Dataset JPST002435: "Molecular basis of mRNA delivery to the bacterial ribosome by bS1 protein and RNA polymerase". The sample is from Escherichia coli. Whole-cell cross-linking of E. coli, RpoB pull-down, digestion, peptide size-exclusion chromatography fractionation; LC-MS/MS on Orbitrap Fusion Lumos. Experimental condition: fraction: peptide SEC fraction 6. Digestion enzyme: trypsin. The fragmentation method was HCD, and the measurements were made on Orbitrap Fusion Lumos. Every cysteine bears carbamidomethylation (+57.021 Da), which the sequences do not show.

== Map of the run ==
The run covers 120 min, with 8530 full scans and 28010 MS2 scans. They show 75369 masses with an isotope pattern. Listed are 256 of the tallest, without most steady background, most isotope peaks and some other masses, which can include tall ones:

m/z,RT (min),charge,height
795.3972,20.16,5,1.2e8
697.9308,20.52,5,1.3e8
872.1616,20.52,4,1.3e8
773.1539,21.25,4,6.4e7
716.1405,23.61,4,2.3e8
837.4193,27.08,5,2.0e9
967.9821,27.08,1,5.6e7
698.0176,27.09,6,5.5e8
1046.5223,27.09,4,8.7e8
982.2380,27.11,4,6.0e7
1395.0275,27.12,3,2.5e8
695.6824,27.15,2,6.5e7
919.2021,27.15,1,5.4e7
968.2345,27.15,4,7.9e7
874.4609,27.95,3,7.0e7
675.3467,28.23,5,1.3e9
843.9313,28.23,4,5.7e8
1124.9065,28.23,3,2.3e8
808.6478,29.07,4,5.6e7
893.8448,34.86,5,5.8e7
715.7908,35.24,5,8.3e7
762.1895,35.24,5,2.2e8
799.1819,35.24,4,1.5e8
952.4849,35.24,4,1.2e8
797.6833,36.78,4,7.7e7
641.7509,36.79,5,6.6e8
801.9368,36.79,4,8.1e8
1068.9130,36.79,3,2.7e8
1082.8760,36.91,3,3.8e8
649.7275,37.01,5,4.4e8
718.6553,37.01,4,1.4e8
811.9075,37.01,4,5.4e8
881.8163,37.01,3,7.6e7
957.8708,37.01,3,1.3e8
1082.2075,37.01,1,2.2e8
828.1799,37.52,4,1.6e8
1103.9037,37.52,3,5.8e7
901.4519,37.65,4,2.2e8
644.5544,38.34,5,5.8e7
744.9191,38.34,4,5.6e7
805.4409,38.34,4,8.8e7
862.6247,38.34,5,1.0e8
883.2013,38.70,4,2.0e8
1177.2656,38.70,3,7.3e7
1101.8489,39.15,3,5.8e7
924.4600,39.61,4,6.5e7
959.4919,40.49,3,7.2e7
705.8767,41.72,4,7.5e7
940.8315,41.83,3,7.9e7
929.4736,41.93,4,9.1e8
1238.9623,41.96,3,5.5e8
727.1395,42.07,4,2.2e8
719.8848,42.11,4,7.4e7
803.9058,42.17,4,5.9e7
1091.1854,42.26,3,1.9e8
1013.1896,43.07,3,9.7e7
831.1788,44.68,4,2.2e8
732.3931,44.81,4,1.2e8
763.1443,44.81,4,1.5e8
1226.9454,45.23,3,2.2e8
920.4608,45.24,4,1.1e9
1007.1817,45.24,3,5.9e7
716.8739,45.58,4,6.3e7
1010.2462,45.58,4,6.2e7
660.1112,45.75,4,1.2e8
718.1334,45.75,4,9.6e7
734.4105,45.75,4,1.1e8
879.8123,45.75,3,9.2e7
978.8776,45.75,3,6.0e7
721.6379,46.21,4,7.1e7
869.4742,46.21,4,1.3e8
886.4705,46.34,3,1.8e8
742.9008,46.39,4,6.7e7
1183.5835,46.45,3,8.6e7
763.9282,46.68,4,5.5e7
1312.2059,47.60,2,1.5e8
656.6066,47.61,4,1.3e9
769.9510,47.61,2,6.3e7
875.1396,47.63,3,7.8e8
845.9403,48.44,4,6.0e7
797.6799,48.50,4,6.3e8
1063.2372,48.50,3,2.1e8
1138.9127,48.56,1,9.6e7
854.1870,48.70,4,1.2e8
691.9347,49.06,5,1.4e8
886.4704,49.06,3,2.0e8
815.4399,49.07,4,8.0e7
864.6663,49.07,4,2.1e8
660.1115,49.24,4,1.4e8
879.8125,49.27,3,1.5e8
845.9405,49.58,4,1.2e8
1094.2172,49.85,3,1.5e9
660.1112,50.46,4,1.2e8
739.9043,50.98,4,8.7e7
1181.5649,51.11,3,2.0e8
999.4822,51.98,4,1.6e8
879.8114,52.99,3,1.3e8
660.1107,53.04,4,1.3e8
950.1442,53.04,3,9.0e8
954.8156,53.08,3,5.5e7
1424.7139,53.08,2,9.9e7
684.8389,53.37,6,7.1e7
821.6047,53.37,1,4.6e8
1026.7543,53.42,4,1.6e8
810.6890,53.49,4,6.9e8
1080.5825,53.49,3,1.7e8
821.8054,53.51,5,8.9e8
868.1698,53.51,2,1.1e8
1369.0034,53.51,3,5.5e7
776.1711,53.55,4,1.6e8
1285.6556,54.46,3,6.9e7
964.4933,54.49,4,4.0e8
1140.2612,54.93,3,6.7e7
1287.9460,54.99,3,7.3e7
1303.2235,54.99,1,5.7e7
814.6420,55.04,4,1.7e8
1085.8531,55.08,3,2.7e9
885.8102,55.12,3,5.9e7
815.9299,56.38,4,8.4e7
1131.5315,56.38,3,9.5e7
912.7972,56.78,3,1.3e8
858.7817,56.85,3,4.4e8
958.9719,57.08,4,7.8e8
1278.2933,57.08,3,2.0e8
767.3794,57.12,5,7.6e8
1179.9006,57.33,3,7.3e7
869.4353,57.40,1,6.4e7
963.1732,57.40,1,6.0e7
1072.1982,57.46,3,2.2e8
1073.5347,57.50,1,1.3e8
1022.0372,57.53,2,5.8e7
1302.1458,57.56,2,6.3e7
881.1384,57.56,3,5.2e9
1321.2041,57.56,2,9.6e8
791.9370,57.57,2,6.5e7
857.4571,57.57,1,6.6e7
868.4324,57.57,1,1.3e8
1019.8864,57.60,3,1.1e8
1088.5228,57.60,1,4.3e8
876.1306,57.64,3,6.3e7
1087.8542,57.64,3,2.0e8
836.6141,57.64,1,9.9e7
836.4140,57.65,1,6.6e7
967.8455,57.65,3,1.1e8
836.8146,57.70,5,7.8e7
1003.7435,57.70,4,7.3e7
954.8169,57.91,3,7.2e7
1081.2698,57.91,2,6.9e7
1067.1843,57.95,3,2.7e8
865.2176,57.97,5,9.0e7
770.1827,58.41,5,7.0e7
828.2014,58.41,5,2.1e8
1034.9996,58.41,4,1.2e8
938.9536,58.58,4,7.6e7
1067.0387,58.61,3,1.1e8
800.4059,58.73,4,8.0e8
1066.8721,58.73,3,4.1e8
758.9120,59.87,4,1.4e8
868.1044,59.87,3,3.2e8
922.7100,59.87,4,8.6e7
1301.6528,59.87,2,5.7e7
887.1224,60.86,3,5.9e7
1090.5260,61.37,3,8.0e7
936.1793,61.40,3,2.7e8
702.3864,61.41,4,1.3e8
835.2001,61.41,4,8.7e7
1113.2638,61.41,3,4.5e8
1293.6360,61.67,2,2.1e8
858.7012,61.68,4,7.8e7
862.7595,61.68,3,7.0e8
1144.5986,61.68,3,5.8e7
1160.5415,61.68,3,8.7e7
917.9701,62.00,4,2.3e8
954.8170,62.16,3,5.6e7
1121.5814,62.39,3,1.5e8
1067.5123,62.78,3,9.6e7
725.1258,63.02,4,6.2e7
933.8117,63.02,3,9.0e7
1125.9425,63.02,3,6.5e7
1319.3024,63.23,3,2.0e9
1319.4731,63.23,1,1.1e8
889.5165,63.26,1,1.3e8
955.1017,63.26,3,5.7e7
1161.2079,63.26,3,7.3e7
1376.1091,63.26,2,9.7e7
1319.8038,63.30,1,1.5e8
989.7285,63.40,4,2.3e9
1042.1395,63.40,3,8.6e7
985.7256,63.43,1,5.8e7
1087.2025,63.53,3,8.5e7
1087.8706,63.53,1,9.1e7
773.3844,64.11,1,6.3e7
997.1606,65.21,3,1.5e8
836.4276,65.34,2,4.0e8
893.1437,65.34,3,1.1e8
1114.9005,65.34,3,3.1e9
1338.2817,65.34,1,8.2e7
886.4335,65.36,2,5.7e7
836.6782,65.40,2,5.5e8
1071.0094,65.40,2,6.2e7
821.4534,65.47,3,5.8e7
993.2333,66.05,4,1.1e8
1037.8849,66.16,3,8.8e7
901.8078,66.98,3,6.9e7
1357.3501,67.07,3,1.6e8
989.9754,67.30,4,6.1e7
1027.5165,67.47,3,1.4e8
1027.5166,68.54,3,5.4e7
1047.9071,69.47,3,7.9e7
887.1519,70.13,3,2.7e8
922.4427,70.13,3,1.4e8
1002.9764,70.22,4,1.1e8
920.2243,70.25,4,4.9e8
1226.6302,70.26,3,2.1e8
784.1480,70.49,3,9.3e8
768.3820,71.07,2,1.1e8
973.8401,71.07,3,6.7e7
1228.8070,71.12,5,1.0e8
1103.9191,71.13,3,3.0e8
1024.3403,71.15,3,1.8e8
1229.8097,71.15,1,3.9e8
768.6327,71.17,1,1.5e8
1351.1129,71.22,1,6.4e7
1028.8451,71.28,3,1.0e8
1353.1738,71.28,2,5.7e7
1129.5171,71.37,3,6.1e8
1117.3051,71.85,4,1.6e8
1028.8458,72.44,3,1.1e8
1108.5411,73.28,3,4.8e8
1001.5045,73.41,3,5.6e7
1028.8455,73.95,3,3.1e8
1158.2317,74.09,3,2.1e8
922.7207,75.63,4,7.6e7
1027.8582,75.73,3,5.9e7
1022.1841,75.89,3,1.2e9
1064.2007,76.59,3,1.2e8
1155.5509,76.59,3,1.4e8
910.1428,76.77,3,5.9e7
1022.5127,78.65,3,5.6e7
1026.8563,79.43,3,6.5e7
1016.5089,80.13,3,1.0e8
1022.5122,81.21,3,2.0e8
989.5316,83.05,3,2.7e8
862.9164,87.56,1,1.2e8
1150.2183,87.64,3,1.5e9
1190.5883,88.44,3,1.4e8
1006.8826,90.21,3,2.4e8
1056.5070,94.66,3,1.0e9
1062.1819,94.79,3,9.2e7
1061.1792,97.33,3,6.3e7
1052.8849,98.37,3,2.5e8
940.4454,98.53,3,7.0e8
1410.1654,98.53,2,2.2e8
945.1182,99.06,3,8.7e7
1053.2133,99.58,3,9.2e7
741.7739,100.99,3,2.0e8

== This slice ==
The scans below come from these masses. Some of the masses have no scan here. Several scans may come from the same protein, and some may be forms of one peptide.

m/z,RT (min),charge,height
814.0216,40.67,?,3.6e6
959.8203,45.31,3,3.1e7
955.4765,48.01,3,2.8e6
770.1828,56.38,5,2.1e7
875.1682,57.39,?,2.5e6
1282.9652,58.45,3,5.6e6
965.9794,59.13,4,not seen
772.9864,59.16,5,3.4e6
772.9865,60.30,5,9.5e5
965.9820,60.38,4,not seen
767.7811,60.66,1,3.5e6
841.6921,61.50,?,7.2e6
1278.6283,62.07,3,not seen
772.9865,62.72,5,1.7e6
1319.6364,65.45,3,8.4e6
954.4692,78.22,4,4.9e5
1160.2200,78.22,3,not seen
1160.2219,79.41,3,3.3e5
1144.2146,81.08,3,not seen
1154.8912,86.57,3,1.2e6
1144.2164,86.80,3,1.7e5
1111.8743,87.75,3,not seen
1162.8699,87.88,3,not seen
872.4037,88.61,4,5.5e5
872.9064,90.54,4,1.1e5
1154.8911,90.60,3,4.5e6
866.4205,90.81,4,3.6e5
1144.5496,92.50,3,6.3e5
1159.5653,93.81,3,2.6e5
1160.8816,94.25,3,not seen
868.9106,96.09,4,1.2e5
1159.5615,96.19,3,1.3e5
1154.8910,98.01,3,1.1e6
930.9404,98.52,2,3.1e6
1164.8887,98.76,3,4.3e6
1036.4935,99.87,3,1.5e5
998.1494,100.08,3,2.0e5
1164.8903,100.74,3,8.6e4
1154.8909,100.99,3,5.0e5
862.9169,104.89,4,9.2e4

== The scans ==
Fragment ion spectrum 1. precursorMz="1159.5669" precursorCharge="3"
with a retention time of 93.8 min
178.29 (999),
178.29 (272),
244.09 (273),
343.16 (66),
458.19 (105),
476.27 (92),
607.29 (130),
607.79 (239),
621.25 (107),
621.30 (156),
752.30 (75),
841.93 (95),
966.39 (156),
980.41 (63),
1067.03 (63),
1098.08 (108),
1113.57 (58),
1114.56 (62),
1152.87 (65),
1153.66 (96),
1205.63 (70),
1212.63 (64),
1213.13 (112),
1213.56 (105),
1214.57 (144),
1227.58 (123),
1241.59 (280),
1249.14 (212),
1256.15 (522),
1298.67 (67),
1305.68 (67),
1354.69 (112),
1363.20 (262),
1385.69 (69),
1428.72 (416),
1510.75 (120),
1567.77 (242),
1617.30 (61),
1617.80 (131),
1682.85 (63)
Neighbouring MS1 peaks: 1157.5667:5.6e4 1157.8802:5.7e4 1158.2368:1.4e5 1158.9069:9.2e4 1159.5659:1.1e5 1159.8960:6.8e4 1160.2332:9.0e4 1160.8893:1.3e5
Marked peaks: -
ID: unassigned

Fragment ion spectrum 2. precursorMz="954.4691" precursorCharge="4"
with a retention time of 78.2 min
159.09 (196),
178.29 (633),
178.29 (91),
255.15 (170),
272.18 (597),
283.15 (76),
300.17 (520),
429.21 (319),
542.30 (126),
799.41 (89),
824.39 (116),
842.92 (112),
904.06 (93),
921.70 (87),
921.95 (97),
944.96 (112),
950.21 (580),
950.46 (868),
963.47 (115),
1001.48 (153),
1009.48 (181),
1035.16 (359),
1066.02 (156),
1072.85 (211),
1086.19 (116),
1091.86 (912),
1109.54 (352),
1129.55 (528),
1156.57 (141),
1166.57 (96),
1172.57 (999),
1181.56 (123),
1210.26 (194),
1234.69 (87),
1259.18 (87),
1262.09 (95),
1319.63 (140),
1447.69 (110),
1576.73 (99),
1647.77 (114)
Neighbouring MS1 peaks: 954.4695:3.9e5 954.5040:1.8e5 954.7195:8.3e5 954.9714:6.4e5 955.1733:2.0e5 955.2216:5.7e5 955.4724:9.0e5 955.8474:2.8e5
Marked peaks: 799.41: y6, 1156.57: y9 +DEL, 1319.63: y10 +Y, 1447.69: y11 +Q, 1576.73: y12 +E, 1647.77: y13 +A, 824.39: y13^2, 944.96: y15^2 +QL, 1009.48: y16^2 +E, 1066.02: y17^2 +L, 1001.48: y24^3, 1035.16: y25^3 +T, 1072.85: y26^3 +L, 1091.86: y27^3 +G, 1129.55: y28^3 +L, 1172.57: y29^3 +E, 1210.26: y30^3 +L, 300.17: b2 +WL, 429.21: b3 +E, 542.30: b4 +L, 842.92: b14^2, 272.18: a2, 950.21: parent-NH3^4, 159.09: imm. W, 950.46: parent-NH3^4 13C
ID: WLELGLTDEEKQNQLEQLAEQYDELKHE[-18.0106]FEK
How sure: 0.35
Other contenders: WLELGLTDEEKQNQLEQLAEQYDELKHEFE[-18.0106]K, probability 0.35; WLELGLTDEEKQNQLEQLAEQYD[-18.0106]ELKHEFEK, probability 0.10; WLELGLTDEEKQNQLEQLAEQYDE[-18.0106]LKHEFEK, probability 0.05
Protein: DNA-directed RNA polymerase subunit beta (rpoB, P0A8V4)

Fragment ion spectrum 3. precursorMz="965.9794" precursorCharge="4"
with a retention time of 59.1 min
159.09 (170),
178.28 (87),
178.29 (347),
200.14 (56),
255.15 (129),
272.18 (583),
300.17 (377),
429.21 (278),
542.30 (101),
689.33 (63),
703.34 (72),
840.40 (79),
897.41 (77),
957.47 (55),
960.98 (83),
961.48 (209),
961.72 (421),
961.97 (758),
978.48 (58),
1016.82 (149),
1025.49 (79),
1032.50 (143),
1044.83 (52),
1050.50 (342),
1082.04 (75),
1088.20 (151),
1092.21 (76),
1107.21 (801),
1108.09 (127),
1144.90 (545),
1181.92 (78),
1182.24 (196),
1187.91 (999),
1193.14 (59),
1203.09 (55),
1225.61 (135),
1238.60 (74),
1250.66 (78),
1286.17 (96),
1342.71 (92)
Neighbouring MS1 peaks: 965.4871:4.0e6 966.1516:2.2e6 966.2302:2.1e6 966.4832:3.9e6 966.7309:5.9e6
Marked peaks: -
ID: unidentified

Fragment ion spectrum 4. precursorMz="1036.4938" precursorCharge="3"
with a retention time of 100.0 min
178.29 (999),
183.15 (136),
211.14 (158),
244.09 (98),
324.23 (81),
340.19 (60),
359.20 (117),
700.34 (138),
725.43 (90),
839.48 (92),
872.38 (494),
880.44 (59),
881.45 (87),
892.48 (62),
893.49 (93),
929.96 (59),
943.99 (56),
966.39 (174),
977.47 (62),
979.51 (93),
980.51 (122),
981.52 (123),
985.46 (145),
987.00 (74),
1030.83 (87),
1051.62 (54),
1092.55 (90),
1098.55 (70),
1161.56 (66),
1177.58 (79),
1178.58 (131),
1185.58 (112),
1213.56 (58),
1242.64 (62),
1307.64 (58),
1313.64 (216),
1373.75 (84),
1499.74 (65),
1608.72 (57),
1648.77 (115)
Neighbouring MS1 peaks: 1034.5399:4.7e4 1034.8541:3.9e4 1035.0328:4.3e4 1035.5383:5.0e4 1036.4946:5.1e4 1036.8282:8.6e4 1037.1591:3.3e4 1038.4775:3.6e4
Marked peaks: 872.38: y7, 985.46: y8 +I, 1098.55: y9 +L, 1185.58: y10 +S, 1313.64: y12 +GA, 1499.74: y14 +SV, 244.09: b2 +DQ, 966.39: b8, 1608.72: b14, 324.23: int. LIP
ID: DQVDYMDVSTQQVVSVGASLIPFLEHDD
How sure: 0.90
Protein: DNA-directed RNA polymerase subunit beta (rpoB, P0A8V4)

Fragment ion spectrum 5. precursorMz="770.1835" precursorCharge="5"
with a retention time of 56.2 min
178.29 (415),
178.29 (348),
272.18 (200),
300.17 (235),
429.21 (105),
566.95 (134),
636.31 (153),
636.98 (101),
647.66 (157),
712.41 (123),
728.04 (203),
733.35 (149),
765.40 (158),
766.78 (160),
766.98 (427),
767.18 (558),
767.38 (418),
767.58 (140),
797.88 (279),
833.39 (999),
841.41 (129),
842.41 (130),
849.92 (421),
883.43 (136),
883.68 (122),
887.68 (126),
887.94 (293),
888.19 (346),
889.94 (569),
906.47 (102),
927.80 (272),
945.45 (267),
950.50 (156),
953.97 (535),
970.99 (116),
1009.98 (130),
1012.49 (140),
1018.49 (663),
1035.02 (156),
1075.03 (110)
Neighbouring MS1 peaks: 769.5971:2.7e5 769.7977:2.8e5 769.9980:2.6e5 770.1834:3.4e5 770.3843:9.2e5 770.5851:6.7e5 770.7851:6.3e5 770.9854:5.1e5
Marked peaks: -
ID: no confident match

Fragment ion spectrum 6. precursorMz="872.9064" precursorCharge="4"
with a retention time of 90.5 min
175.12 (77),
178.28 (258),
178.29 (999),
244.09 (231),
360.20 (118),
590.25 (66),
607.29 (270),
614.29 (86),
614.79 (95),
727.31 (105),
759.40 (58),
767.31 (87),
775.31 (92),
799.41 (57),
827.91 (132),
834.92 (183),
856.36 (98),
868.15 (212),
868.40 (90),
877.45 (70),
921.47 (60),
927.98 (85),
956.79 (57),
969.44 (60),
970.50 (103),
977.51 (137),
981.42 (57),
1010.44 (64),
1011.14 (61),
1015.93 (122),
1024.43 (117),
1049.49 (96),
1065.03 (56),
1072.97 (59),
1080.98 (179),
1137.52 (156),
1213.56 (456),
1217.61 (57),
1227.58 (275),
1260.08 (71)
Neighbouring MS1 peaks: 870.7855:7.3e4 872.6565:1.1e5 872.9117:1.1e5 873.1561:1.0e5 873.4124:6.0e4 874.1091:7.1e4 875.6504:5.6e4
Marked peaks: 175.12: y1 +R, 360.20: y3 +AN, 590.25: y5 +DD, 727.31: y6 +H, 856.36: y7 +E, 969.44: y8 +L, 1213.56: y10 +PF, 607.29: y10^2, 799.41: y14^2, 827.91: y15^2 +G, 877.45: y16^2 +V, 970.50: y18^2 +VS, 956.79: y26^3, 1011.14: y27^3 +Y, 1049.49: y28^3 +D, 244.09: b2 +DQ, 868.40: parent-H2O^4
ID: DQVDYM[+15.9949]DVSTQQVVSVGASLIPFLEHDDANR, carrying an aluminium ion in place of three protons (+23.958 Da) at an undetermined site
How sure: 0.90
Protein: DNA-directed RNA polymerase subunit beta (rpoB, P0A8V4)

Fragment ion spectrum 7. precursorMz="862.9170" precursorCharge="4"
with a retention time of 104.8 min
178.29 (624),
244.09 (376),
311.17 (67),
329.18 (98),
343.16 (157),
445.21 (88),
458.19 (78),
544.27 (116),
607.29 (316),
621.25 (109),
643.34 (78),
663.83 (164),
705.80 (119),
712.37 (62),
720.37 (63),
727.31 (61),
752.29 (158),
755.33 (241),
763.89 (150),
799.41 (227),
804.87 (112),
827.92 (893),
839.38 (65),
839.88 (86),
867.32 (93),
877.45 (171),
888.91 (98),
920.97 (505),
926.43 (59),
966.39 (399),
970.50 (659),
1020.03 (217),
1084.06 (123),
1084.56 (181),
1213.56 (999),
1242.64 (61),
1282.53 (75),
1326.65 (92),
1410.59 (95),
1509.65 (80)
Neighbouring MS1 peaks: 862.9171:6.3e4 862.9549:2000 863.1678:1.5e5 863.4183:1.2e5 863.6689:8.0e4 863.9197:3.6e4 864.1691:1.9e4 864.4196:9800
Relative to scan 4, this peptide measures about 341.18 Da heavier. Recurring here: that scan's b2 and b8. Moved by the same mass: scan 4's y7 to 1213.56 (y10 here), y8 to 1326.65 (y11 here).
Marked peaks: 727.31: y6, 1213.56: y10, 607.29: y10^2, 1326.65: y11 +I, 663.83: y11^2, 720.37: y12^2 +L, 763.89: y13^2 +S, 799.41: y14^2 +A, 827.92: y15^2 +G, 877.45: y16^2 +V, 920.97: y17^2 +S, 970.50: y18^2 +V, 1020.03: y19^2 +V, 1084.06: y20^2 +Q, 244.09: b2 +DQ, 343.16: b3 +V, 458.19: b4 +D, 621.25: b5 +Y, 752.29: b6 +M, 867.32: b7 +D, 966.39: b8 +V, 1282.53: b11 +STQ, 1410.59: b12 +Q, 1509.65: b13 +V, 329.18: int. GASL, 445.21: int. STQQ, 1084.56: y20^2 13C
ID: DQVDYMDVSTQQVVSVGASLIPFLEHDDANR
How sure: 0.99
Protein: DNA-directed RNA polymerase subunit beta (rpoB, P0A8V4)

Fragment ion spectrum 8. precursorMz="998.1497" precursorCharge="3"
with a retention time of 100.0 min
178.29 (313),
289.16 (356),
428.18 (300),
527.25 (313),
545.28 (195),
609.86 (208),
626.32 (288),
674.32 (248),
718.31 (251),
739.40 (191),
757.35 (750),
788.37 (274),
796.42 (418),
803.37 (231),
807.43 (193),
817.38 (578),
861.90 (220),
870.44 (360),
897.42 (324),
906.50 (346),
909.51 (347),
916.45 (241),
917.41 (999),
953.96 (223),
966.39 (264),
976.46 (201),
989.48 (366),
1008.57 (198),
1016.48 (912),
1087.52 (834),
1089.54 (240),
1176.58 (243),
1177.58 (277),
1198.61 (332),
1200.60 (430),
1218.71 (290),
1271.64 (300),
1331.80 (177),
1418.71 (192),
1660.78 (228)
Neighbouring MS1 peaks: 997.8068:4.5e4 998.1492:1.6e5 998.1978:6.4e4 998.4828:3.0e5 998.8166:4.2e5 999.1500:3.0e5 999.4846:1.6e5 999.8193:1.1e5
Relative to scan 4, the neutral mass is about 115.03 Da lighter. The peaks in common include that scan's b8. Moved by the same mass: scan 4's y7 to 757.35 (y6 here), y8 to 870.44 (y7 here), y12 to 1198.61 (y11 here).
Marked peaks: 757.35: y6, 870.44: y7 +I, 1198.61: y11, 966.39: b8, 1177.58: y22-H2O^2
ID: DQVDYMDVSTQQVVSVGASLIPFLEHD
How sure: 0.60
Protein: DNA-directed RNA polymerase subunit beta (rpoB, P0A8V4), if the peptide is right

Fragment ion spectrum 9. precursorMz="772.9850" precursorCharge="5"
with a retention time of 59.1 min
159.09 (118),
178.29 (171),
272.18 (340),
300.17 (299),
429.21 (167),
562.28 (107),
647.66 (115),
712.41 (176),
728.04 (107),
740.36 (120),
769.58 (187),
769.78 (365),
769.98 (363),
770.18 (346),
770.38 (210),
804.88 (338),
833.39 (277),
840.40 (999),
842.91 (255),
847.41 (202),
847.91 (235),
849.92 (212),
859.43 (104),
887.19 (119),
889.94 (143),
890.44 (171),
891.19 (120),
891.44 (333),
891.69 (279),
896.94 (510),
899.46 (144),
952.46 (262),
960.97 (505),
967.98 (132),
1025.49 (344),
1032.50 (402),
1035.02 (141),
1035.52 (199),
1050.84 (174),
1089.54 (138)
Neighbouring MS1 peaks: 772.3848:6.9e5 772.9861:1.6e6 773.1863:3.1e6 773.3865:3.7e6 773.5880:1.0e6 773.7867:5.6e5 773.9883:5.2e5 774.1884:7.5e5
Marked peaks: -
ID: no confident match

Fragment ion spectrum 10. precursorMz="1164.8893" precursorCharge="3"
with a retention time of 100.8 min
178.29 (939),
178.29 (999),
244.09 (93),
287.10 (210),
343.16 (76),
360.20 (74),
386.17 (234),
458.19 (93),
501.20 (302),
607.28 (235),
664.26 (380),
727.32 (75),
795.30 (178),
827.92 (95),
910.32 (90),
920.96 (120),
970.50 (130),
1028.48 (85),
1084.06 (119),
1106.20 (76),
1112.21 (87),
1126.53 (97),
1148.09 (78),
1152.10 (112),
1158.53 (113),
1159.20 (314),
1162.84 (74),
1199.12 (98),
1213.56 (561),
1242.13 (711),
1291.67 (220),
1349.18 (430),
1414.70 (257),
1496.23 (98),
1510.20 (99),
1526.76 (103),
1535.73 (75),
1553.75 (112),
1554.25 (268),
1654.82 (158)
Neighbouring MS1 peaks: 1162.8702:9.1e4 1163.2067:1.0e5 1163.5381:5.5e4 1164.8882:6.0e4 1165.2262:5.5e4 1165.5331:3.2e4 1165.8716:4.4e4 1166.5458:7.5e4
Marked peaks: -
ID: none found

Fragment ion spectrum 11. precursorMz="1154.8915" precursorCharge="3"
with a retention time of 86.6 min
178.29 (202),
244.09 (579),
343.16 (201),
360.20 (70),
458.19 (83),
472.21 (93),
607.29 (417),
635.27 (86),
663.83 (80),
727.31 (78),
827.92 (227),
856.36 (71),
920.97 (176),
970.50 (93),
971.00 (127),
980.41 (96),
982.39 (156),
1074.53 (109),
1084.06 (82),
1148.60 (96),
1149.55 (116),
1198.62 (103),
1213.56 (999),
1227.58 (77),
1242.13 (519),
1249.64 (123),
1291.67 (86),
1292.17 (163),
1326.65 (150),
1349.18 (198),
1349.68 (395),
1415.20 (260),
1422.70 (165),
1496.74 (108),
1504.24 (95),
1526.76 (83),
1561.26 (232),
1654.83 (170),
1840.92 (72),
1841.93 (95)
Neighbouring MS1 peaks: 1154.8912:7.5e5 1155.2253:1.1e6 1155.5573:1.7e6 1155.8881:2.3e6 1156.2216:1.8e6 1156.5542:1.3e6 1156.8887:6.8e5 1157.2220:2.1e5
Marked peaks: -
ID: no confident match

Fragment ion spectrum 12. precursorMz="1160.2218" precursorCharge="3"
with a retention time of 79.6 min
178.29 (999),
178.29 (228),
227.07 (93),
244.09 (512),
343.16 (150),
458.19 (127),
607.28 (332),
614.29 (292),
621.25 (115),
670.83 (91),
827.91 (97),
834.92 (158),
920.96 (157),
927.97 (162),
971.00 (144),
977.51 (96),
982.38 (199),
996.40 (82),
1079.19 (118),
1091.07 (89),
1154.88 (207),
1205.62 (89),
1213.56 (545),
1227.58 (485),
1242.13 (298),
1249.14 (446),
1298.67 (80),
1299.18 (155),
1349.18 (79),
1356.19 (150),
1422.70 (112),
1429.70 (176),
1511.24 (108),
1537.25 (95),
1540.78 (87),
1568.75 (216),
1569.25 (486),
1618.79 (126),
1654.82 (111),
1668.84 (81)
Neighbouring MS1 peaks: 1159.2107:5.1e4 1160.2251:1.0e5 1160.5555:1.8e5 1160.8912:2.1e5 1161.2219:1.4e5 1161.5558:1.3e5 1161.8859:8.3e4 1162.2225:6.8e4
Marked peaks: -
ID: unidentified

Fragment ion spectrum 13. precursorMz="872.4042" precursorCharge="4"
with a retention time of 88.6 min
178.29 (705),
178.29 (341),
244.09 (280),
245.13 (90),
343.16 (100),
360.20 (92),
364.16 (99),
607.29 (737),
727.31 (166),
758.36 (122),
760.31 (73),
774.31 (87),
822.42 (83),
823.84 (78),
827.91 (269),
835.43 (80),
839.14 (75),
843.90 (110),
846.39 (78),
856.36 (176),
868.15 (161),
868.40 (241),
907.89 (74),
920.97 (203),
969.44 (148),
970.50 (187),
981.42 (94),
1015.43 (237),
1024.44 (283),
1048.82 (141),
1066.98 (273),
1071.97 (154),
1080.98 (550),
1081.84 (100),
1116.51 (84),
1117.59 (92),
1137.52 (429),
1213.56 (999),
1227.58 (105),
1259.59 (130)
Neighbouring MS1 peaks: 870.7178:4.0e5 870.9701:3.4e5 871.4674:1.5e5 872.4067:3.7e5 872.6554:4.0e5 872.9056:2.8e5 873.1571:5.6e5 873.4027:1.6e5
Marked peaks: 360.20: y3 +ANR, 727.31: y6 +HDD, 364.16: y6^2, 856.36: y7 +E, 969.44: y8 +L, 1116.51: y9 +F, 1213.56: y10 +P, 607.29: y10^2, 827.91: y15^2, 920.97: y17^2 +SV, 970.50: y18^2 +V, 1048.82: y28^3, 1081.84: y29^3 +V, 244.09: b2 +DQ, 343.16: b3 +V, 868.15: parent-NH3^4, 245.13: int. PF, 868.40: parent-NH3^4 13C
ID: DQVDYMDVSTQQVVSVGASLIPFLEHDDANR with a calcium ion in place of two protons (+37.947 Da) (unlocalised)
How sure: 0.40
Protein: DNA-directed RNA polymerase subunit beta (rpoB, P0A8V4), if the peptide is right

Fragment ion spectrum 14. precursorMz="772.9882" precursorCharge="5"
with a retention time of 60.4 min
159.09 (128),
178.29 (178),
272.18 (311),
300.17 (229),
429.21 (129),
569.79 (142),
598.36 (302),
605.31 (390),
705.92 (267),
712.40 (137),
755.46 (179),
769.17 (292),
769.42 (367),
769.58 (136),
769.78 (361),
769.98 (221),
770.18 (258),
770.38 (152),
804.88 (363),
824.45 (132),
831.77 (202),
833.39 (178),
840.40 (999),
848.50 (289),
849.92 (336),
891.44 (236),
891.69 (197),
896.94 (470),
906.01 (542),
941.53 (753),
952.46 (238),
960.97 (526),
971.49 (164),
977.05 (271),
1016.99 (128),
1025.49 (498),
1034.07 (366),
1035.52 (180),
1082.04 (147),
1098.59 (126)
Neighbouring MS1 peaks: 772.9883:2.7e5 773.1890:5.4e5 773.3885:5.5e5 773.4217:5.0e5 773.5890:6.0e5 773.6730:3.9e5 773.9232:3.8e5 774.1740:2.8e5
Marked peaks: -
ID: unidentified

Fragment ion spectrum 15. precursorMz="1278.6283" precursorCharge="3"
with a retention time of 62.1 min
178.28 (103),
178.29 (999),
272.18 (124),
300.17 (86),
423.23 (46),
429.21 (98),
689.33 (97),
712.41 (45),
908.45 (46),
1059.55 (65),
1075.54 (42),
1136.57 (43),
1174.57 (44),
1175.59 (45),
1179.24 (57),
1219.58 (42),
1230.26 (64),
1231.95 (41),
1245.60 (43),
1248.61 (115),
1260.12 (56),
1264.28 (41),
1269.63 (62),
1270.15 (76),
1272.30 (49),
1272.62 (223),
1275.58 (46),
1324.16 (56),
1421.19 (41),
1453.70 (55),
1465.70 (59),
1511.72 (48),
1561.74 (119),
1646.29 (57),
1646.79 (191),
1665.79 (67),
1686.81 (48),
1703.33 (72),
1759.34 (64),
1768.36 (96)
Marked peaks: 423.23: y3 +FEK, 689.33: y5 +HE, 1059.55: y8 +ELK, 1174.57: y9 +D, 1465.70: y11 +QY, 1665.79: y13 +AE, 1260.12: y20^2, 1324.16: y21^2 +K, 1646.29: y27^2, 300.17: b2 +WL, 429.21: b3 +E, 712.41: b6 +LGL, 1248.61: b21^2, 1075.54: b18-H2O^2, 1175.59: b20-H2O^2, 272.18: a2, 1272.30: parent-H2O^3, 1272.62: parent-NH3^3, 1646.79: y27^2 13C
ID: WLELGLTDEEKQNQLEQLAEQYDELKHEFEK with an M+1 precursor
How sure: 0.35
Other contenders: WLELGLTDEEKQN[+0.9840]QLEQLAEQYDELKHEFEK, probability 0.20; WLELGLTDEEKQNQLEQ[+0.9840]LAEQYDELKHEFEK, probability 0.10; WLELGLTDEEKQNQ[+0.9840]LEQLAEQYDELKHEFEK, probability 0.10
Protein: DNA-directed RNA polymerase subunit beta (rpoB, P0A8V4), if the peptide is right

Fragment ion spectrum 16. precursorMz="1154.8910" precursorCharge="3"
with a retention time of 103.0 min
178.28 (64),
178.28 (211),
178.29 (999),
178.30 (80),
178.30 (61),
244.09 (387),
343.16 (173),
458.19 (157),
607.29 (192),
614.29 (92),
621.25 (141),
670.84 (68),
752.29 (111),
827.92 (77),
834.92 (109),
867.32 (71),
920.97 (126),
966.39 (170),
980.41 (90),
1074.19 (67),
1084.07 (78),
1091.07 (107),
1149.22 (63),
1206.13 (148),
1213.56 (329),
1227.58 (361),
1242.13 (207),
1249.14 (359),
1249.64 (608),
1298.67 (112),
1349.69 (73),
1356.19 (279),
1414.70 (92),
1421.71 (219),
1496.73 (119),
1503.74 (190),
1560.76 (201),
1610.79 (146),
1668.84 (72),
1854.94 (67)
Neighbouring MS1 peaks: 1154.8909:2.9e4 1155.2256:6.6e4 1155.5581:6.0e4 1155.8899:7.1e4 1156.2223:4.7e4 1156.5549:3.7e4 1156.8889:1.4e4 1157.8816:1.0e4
Marked peaks: 1227.58: y10, 614.29: y10^2, 670.84: y11^2 +I, 1668.84: y15, 834.92: y15^2, 1854.94: y17 +SV, 1091.07: y20^2 +QVV, 1249.14: y23^2 +STQ, 1298.67: y24^2 +V, 1356.19: y25^2 +D, 1421.71: y26^2 +M, 1560.76: y28^2 +DY, 244.09: b2 +DQ, 343.16: b3 +V, 458.19: b4 +D, 621.25: b5 +Y, 752.29: b6 +M, 867.32: b7 +D, 966.39: b8 +V, 1149.22: parent-NH3^3, 1249.64: y23^2 13C
ID: DQVDYMDVSTQQVVSVGASLIPFLE[+14.0157]HDDANR
How sure: 0.20
Other contenders: DQVDYMDVSTQQVVSVGASLIPFLEHD[+14.0157]DANR, probability 0.10; DQVDYMDVSTQQVVSVGASLIPFLEHDD[+14.0157]ANR, probability 0.10
Protein: DNA-directed RNA polymerase subunit beta (rpoB, P0A8V4), if the peptide is right

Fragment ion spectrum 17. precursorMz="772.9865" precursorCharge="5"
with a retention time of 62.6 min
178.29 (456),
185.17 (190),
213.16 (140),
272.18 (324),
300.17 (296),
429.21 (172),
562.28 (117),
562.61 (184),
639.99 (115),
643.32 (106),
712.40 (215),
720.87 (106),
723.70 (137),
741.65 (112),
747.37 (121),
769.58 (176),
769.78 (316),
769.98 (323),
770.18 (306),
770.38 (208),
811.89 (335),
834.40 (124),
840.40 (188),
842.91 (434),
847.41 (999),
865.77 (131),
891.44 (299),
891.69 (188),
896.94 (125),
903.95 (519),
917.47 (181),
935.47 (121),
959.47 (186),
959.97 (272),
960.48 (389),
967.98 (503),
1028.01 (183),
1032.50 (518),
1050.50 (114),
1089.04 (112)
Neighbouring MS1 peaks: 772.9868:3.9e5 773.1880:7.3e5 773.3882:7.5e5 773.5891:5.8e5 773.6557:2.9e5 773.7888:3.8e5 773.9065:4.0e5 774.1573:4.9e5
Marked peaks: -
ID: unidentified

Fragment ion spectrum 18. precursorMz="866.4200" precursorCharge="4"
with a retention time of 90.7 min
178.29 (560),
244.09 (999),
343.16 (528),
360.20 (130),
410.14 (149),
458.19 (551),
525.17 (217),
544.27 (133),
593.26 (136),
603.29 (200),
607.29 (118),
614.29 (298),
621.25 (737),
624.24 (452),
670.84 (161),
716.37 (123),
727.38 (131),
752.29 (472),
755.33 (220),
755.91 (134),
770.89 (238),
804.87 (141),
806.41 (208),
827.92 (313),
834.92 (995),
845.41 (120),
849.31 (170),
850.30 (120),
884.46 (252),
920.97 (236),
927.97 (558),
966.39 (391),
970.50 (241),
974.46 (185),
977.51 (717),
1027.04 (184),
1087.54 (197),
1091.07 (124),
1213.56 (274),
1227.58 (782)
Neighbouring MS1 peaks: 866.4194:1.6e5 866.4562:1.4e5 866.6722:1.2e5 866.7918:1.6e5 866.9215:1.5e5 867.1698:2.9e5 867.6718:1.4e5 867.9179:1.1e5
Marked peaks: -
ID: none found

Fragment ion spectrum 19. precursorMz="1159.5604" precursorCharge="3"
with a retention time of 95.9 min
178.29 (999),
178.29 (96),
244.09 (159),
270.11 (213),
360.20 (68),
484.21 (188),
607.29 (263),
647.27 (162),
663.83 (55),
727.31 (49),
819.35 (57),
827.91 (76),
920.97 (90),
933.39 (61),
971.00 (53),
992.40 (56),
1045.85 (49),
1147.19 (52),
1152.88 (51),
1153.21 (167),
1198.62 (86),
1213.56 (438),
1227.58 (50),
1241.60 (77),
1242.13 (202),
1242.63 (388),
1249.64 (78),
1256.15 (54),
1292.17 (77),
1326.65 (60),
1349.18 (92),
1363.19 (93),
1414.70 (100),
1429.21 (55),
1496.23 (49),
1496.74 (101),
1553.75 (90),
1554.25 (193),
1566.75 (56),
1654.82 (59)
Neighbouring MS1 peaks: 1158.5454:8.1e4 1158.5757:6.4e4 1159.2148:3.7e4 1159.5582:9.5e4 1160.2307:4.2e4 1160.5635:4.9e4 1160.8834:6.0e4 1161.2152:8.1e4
Marked peaks: -
ID: unknown

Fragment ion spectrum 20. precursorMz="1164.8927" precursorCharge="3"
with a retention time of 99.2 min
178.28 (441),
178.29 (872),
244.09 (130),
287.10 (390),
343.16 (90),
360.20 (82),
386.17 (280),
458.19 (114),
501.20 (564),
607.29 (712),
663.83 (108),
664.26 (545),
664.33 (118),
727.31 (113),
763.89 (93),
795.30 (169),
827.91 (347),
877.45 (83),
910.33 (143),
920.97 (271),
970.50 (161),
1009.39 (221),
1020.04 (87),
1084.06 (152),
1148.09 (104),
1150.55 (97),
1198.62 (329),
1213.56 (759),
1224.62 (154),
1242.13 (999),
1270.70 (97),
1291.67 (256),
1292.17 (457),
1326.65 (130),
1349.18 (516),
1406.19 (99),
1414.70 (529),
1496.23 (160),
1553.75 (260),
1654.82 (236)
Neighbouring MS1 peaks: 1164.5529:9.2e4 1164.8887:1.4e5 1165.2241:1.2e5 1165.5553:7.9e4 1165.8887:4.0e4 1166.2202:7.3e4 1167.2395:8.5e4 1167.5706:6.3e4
Marked peaks: -
ID: none found

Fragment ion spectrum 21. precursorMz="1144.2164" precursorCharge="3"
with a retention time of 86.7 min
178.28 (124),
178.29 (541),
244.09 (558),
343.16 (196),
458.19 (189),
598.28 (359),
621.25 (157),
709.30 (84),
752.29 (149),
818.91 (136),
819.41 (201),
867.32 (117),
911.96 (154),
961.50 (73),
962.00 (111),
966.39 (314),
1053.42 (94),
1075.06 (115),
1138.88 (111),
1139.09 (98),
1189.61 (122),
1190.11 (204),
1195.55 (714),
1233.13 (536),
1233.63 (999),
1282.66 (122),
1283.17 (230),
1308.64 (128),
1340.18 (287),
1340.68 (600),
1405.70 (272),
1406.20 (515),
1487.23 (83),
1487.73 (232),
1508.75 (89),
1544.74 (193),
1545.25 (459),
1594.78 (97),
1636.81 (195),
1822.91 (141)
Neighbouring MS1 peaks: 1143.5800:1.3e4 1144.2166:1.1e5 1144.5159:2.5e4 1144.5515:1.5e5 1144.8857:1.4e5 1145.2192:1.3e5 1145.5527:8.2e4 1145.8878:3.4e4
Marked peaks: 709.30: y6, 1195.55: y10, 598.28: y10^2, 1308.64: y11 +I, 1508.75: y13 +SL, 1636.81: y15 +GA, 818.91: y15^2, 1822.91: y17 +SV, 911.96: y17^2, 961.50: y18^2 +V, 1075.06: y20^2 +QV, 1139.09: y21^2 +Q, 1189.61: y22^2 +T, 1233.13: y23^2 +S, 1282.66: y24^2 +V, 1340.18: y25^2 +D, 1405.70: y26^2 +M, 1487.23: y27^2 +Y, 1544.74: y28^2 +D, 244.09: b2 +DQ, 343.16: b3 +V, 458.19: b4 +D, 621.25: b5 +Y, 752.29: b6 +M, 867.32: b7 +D, 966.39: b8 +V, 1053.42: b9 +S, 819.41: y15^2 13C, 962.00: y18^2 13C, 1190.11: y22^2 13C, 1233.63: y23^2 13C, 1283.17: y24^2 13C, 1340.68: y25^2 13C, 1406.20: y26^2 13C, 1487.73: y27^2 13C, 1545.25: y28^2 13C
ID: DQVDYMDVSTQQVVSVGASLIPFLEHDD[-18.0106]ANR
How sure: 0.45
Other contenders: DQVDYMDVSTQQVVSVGASLIPFLEHD[-18.0106]DANR, probability 0.40
Protein: DNA-directed RNA polymerase subunit beta (rpoB, P0A8V4)

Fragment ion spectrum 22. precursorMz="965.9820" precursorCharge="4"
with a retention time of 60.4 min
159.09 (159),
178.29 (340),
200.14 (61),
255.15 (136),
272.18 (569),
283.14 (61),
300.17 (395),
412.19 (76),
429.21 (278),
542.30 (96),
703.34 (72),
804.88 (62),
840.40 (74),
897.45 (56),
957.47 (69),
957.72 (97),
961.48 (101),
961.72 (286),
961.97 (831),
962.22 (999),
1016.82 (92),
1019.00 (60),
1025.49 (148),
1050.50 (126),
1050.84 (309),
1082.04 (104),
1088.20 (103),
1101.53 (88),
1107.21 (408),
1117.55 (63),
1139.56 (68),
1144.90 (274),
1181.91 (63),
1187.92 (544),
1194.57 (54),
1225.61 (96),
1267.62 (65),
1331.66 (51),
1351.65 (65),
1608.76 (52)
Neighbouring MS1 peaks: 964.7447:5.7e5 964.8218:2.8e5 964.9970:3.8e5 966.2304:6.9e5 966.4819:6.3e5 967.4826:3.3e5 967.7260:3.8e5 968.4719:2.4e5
Marked peaks: -
ID: no confident match

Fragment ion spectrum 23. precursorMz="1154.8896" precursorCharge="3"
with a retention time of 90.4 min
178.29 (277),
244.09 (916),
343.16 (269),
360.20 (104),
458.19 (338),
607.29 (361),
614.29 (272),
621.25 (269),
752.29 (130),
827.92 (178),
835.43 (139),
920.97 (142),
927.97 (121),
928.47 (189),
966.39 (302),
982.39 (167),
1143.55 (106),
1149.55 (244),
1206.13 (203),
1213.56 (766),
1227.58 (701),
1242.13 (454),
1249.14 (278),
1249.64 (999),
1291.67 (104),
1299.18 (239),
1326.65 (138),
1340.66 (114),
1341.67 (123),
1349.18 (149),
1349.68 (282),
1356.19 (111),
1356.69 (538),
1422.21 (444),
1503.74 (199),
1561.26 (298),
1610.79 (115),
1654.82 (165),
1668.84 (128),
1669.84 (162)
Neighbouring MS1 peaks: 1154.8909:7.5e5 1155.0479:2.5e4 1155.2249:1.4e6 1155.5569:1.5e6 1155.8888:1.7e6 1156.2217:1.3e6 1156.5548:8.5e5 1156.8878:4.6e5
Marked peaks: -
ID: unidentified

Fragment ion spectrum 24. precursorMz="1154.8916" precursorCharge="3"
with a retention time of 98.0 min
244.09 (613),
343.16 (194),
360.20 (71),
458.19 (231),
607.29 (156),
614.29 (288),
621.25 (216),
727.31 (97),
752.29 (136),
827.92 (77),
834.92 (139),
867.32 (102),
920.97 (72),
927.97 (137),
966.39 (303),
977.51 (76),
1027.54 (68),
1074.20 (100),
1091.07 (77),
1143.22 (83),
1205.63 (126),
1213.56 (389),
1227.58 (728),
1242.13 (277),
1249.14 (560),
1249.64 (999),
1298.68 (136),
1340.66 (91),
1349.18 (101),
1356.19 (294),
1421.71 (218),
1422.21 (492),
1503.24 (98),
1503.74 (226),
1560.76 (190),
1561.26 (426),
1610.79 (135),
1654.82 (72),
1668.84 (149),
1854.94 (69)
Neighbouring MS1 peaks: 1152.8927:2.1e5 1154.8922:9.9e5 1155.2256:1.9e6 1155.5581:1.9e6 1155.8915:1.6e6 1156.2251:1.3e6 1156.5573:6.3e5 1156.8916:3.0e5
Relative to scan 7, the neutral mass is about 14.01 Da heavier. Recurring here: scan 7's b2, b3, b4, b5, b6, b7, b8 and y6. Moved by the same mass, divided by the ion's charge: scan 7's y10 to 1227.58, y10^2 to 614.29, y11 to 1340.66, y15^2 to 834.92, y17^2 to 927.97.
Marked peaks: 360.20: y3 +ANR, 727.31: y6 +HDD, 1227.58: y10, 614.29: y10^2, 1340.66: y11 +I, 1668.84: y15, 834.92: y15^2, 1854.94: y17 +SV, 927.97: y17^2, 977.51: y18^2 +V, 1091.07: y20^2 +QV, 1205.63: y22^2 +TQ, 1249.14: y23^2 +S, 1298.68: y24^2 +V, 1356.19: y25^2 +D, 1421.71: y26^2 +M, 1503.24: y27^2 +Y, 1560.76: y28^2 +D, 244.09: b2 +DQ, 343.16: b3 +V, 458.19: b4 +D, 621.25: b5 +Y, 752.29: b6 +M, 867.32: b7 +D, 966.39: b8 +V, 1249.64: y23^2 13C, 1422.21: y26^2 13C, 1503.74: y27^2 13C, 1561.26: y28^2 13C
ID: DQVDYMDVSTQQVVSVGASLIPFLE[+14.0157]HDDANR
How sure: 0.80
Protein: DNA-directed RNA polymerase subunit beta (rpoB, P0A8V4), if the peptide is right

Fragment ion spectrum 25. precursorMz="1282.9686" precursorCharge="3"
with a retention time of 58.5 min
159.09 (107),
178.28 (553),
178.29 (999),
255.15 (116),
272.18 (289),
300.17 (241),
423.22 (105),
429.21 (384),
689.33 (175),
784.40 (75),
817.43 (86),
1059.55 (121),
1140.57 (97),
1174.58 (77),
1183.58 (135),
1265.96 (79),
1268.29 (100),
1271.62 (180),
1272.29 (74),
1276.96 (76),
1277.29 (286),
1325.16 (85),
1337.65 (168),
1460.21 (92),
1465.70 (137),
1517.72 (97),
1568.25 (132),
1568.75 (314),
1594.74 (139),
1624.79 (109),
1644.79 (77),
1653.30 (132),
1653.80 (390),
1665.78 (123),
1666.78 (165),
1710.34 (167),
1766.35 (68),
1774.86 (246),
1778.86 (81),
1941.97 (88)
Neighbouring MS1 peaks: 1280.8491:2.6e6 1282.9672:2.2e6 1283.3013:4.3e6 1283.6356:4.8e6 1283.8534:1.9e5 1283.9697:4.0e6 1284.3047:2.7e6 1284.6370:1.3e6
Marked peaks: 423.22: y3 +FEK, 689.33: y5 +HE, 817.43: y6 +K, 1059.55: y8 +EL, 1174.58: y9 +D, 1337.65: y10 +Y, 1465.70: y11 +Q, 1594.74: y12 +E, 1665.78: y13 +A, 1778.86: y14 +L, 1460.21: y23^2, 1517.72: y24^2 +D, 1568.25: y25^2 +T, 1624.79: y26^2 +L, 1653.30: y27^2 +G, 300.17: b2 +WL, 429.21: b3 +E, 1644.79: y27-NH3^2, 272.18: a2, 1276.96: parent-H2O^3, 1277.29: parent-NH3^3, 159.09: imm. W, 1568.75: y25^2 13C, 1653.80: y27^2 13C, 1666.78: y13 13C
ID: WLELGLTDE[+14.0157]EKQNQLEQLAEQYDELKHEFEK
How sure: 0.25
Other contenders: WLELGLTDEE[+14.0157]KQNQLEQLAEQYDELKHEFEK, probability 0.25; WLELGLTDEEKQNQLE[+14.0157]QLAEQYDELKHEFEK, probability 0.25; WLELGLTDEEK[+14.0157]QNQLEQLAEQYDELKHEFEK, probability 0.05
Protein: DNA-directed RNA polymerase subunit beta (rpoB, P0A8V4)

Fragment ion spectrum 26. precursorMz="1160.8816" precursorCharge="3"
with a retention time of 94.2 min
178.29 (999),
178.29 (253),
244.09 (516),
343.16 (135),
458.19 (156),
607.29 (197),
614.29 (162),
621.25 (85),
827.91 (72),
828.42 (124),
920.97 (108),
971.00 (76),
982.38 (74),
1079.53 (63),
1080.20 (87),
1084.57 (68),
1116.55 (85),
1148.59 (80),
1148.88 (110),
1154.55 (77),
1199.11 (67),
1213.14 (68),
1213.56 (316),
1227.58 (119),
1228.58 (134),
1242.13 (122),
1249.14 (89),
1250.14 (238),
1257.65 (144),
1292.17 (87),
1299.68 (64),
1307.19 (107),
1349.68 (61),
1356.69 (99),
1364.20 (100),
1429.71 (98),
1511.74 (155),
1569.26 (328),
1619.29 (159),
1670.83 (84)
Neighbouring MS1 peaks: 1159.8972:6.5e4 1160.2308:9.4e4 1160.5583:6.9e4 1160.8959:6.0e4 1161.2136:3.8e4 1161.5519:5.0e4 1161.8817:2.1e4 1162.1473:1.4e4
Marked peaks: -
ID: unknown

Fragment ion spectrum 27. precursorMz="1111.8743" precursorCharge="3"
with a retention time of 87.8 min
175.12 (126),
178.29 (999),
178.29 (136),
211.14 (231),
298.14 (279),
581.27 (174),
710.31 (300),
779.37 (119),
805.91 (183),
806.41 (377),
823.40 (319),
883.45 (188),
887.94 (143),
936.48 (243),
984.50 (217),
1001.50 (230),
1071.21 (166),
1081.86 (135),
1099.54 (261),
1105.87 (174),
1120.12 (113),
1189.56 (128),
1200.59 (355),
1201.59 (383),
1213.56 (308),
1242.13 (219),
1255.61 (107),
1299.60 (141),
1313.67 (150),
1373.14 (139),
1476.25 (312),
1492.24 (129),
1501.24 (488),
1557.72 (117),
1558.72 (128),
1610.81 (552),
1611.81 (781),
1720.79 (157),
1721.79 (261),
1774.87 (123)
Marked peaks: 175.12: y1 +R, 1213.56: y10, 1242.13: y23^2, 1105.87: parent-H2O^3
ID: QVDYMDVSTQQVVSVGASLIPFLEHDDANR
How sure: 0.55
Protein: DNA-directed RNA polymerase subunit beta (rpoB, P0A8V4), if the peptide is right

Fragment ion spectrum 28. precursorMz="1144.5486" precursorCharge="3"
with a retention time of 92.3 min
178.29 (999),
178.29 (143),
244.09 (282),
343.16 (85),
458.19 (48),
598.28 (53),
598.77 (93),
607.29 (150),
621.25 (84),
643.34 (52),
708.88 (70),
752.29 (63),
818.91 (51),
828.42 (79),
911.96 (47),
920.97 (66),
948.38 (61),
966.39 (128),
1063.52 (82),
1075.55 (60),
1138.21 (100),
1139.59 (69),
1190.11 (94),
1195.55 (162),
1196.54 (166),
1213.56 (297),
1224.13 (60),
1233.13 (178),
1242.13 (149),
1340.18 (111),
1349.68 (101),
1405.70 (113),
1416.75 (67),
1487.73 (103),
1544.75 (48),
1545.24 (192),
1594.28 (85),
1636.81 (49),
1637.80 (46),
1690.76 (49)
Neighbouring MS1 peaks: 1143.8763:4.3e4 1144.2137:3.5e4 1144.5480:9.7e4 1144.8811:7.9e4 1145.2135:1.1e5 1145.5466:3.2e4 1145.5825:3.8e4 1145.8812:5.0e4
Marked peaks: 1213.56: y10, 607.29: y10^2, 920.97: y17^2, 1075.55: y20^2 +Q[-17.0265]VV, 1139.59: y21^2 +Q, 1190.11: y22^2 +T, 1487.73: y27^2, 1545.24: y28^2 +D, 1063.52: y29^3 +V, 244.09: b2 +DQ, 343.16: b3 +V, 458.19: b4 +D, 621.25: b5 +Y, 752.29: b6 +M, 966.39: b8 +DV, 1195.55: y10-H2O, 1196.54: y10-NH3, 598.28: y10-H2O^2, 598.77: y10-NH3^2, 1636.81: y15-H2O, 1637.80: y15-NH3, 818.91: y15-H2O^2, 911.96: y17-H2O^2, 948.38: b8-H2O
ID: DQVDYMDVSTQQ[-17.0265]VVSVGASLIPFLEHDDANR
How sure: 0.30
Other contenders: DQVDYMDVSTQ[-17.0265]QVVSVGASLIPFLEHDDANR, probability 0.05
Protein: DNA-directed RNA polymerase subunit beta (rpoB, P0A8V4), if the peptide is right

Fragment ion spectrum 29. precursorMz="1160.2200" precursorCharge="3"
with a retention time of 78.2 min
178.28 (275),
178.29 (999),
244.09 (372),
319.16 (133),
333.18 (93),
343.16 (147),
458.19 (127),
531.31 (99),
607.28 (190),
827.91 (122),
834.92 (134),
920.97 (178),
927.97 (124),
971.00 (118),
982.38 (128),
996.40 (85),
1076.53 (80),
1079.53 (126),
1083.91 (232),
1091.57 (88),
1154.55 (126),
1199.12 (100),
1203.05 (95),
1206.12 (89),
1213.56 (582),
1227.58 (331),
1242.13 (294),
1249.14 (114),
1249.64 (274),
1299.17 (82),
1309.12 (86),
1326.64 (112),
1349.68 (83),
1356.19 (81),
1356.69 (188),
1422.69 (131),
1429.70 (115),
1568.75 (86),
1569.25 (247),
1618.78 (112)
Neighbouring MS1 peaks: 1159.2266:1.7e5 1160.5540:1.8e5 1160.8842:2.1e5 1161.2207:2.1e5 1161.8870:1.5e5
Marked peaks: -
ID: not identified

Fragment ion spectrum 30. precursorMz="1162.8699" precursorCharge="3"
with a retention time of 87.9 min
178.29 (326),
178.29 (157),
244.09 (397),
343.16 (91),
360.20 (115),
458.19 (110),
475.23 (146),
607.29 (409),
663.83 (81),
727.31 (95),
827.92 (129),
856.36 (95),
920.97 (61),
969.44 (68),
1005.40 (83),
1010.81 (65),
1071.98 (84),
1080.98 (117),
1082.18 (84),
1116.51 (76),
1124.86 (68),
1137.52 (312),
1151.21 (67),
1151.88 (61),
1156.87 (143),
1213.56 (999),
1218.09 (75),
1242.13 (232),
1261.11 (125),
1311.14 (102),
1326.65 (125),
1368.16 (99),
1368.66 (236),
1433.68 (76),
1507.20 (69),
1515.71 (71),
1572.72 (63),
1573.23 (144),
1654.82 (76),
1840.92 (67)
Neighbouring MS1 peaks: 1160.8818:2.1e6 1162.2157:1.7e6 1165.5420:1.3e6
Compared with scan 7, the neutral mass is about 37.95 Da heavier. The peaks in common include scan 7's b4, y6, y10, y10^2, y11, y11^2, y15^2 and y17^2.
Marked peaks: 360.20: y3 +ANR, 475.23: y4 +D, 727.31: y6 +HD, 856.36: y7 +E, 969.44: y8 +L, 1116.51: y9 +F, 1213.56: y10 +P, 607.29: y10^2, 1326.65: y11 +I, 663.83: y11^2, 1654.82: y15, 827.92: y15^2, 1840.92: y17 +SV, 920.97: y17^2, 1242.13: y23^2, 1368.16: y25^2 +D[+37.9469]V, 1433.68: y26^2 +M, 1572.72: y28^2 +DY, 244.09: b2 +DQ, 343.16: b3 +V, 458.19: b4 +D, 1156.87: parent-H2O^3, 1368.66: y25^2 13C, 1573.23: y28^2 13C
ID: DQVDYMDVSTQQVVSVGASLIPFLEHDDANR with a calcium ion in place of two protons (+37.947 Da); the site is not settled
How sure: 0.90
Protein: DNA-directed RNA polymerase subunit beta (rpoB, P0A8V4)

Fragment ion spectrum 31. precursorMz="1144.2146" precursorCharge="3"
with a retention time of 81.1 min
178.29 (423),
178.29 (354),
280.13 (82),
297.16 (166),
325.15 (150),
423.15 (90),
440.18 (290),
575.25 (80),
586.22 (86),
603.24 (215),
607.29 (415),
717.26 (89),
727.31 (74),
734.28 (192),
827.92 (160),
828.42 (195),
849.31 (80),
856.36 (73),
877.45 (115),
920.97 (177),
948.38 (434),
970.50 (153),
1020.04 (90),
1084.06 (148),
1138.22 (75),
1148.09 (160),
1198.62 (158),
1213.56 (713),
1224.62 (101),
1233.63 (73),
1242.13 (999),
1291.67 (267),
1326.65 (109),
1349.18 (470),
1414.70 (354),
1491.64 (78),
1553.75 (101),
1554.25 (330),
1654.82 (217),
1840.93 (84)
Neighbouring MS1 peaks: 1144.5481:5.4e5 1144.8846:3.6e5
Compared with scan 7, the neutral mass is about 18.02 Da lighter. The peaks in common include scan 7's y10^2, y11, y15^2, y16^2, y17^2, y18^2, y19^2 and y20^2. Moved by the same mass: that scan's b3 to 325.15, b4 to 440.18, b5 to 603.24, b6 to 734.28, b7 to 849.31.
Marked peaks: 727.31: y6, 856.36: y7 +E, 1213.56: y10 +PFL, 607.29: y10^2, 1326.65: y11 +I, 1654.82: y15, 827.92: y15^2, 877.45: y16^2 +V, 1840.93: y17 +S, 920.97: y17^2, 970.50: y18^2 +V, 1020.04: y19^2 +V, 1084.06: y20^2 +Q, 1148.09: y21^2 +Q, 1198.62: y22^2 +T, 1242.13: y23^2 +S, 1291.67: y24^2 +V, 1349.18: y25^2 +D, 1414.70: y26^2 +M, 1553.75: y28^2 +DY, 325.15: b3 +D[-18.0106]QV, 440.18: b4 +D, 603.24: b5 +Y, 734.28: b6 +M, 849.31: b7 +D, 948.38: b8 +V, 1491.64: b13, 1233.63: y23-NH3^2, 423.15: b4-NH3, 586.22: b5-NH3, 717.26: b6-NH3, 297.16: a3, 575.25: a5, 1138.22: parent-H2O^3, 828.42: y15^2 13C, 1554.25: y28^2 13C
ID: D[-18.0106]QVDYMDVSTQQVVSVGASLIPFLEHDDANR
How sure: 0.85
Protein: DNA-directed RNA polymerase subunit beta (rpoB, P0A8V4)

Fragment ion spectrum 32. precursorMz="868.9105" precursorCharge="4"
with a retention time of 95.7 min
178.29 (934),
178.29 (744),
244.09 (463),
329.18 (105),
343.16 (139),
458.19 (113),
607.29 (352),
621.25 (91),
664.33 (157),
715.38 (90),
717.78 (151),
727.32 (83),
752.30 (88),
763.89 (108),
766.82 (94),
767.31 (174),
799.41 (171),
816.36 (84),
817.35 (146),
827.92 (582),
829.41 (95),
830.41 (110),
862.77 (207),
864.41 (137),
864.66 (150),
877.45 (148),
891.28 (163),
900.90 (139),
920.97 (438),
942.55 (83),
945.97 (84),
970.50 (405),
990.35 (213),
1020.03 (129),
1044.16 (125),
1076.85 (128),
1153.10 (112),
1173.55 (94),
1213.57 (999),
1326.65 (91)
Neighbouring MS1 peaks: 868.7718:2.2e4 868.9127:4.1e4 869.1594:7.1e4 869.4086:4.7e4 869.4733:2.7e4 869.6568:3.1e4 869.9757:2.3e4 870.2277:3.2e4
Compared with scan 6, the neutral mass is about 15.98 Da lighter. Recurring here: that scan's b2, y6, y10, y10^2, y14^2, y15^2, y16^2 and y18^2. Moved by the same mass, divided by the ion's charge: scan 6's y28^3 to 1044.16.
Marked peaks: 727.32: y6, 1213.57: y10, 607.29: y10^2, 1326.65: y11 +I, 763.89: y13^2 +SL, 799.41: y14^2 +A, 827.92: y15^2 +G, 877.45: y16^2 +V, 920.97: y17^2 +S, 970.50: y18^2 +V, 1020.03: y19^2 +V, 1044.16: y28^3, 244.09: b2 +DQ, 343.16: b3 +V, 458.19: b4 +D, 621.25: b5 +Y, 752.30: b6 +M, 891.28: b7 +D[+23.9581], 990.35: b8 +V, 864.41: parent-H2O^4, 329.18: int. GASL, 864.66: parent-H2O^4 13C
ID: DQVDYMDVSTQQVVSVGASLIPFLEHDDANR with an aluminium ion in place of three protons (+23.958 Da) (unlocalised)
How sure: 0.90
Protein: DNA-directed RNA polymerase subunit beta (rpoB, P0A8V4)

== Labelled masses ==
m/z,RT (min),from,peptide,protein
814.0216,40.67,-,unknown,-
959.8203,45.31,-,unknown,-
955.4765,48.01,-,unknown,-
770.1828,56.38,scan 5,unknown,-
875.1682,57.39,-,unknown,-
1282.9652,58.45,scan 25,WLELGLTDE[+14.0157]EKQNQLEQLAEQYDELKHEFEK (site uncertain),rpoB
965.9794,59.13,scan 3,unknown,-
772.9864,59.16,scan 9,unknown,-
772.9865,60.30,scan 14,unknown,-
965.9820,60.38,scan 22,unknown,-
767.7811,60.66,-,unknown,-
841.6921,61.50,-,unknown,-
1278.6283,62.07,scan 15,WLELGLTDEEKQNQLEQLAEQYDELKHEFEK with an M+1 precursor (only a guess),"rpoB, if the peptide is right"
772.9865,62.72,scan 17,unknown,-
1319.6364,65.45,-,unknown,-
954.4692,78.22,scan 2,WLELGLTDEEKQNQLEQLAEQYDELKHE[-18.0106]FEK (site uncertain),rpoB
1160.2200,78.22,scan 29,unknown,-
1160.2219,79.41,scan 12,unknown,-
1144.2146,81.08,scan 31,D[-18.0106]QVDYMDVSTQQVVSVGASLIPFLEHDDANR,rpoB
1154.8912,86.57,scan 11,unknown,-
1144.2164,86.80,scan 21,DQVDYMDVSTQQVVSVGASLIPFLEHDD[-18.0106]ANR (site uncertain),rpoB
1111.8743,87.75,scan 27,QVDYMDVSTQQVVSVGASLIPFLEHDDANR (uncertain),"rpoB, if the peptide is right"
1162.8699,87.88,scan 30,"DQVDYMDVSTQQVVSVGASLIPFLEHDDANR and a calcium ion in place of two protons (+37.947 Da), position not fixed by the fragments",rpoB
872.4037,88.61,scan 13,"DQVDYMDVSTQQVVSVGASLIPFLEHDDANR and a calcium ion in place of two protons (+37.947 Da), position not fixed by the fragments (only a guess)","rpoB, if the peptide is right"
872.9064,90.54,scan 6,DQVDYM[+15.9949]DVSTQQVVSVGASLIPFLEHDDANR with an aluminium ion in place of three protons (+23.958 Da) (unlocalised),rpoB
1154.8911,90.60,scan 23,unknown,-
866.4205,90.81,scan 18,unknown,-
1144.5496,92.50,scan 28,DQVDYMDVSTQQ[-17.0265]VVSVGASLIPFLEHDDANR (only a guess),"rpoB, if the peptide is right"
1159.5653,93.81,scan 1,unknown,-
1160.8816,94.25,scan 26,unknown,-
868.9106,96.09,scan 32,DQVDYMDVSTQQVVSVGASLIPFLEHDDANR + an aluminium ion in place of three protons (+23.958 Da) (site open),rpoB
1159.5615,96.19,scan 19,unknown,-
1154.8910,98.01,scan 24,DQVDYMDVSTQQVVSVGASLIPFLE[+14.0157]HDDANR (uncertain),"rpoB, if the peptide is right"
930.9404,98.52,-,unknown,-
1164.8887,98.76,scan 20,unknown,-
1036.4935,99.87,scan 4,DQVDYMDVSTQQVVSVGASLIPFLEHDD,rpoB
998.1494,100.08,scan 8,DQVDYMDVSTQQVVSVGASLIPFLEHD (uncertain),"rpoB, if the peptide is right"
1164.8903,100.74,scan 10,unknown,-
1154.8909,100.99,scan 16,DQVDYMDVSTQQVVSVGASLIPFLE[+14.0157]HDDANR (only a guess),"rpoB, if the peptide is right"
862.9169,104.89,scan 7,DQVDYMDVSTQQVVSVGASLIPFLEHDDANR,rpoB

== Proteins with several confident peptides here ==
- Scans 2, 4, 6, 7, 21, 25, 30, 31 and 32: 3 peptides of DNA-directed RNA polymerase subunit beta (rpoB, P0A8V4). These scans cover residues 648-678 and 997-1027 of its 1342 residues. Scans 8, 13, 15, 16, 24, 27 and 28 may belong here too.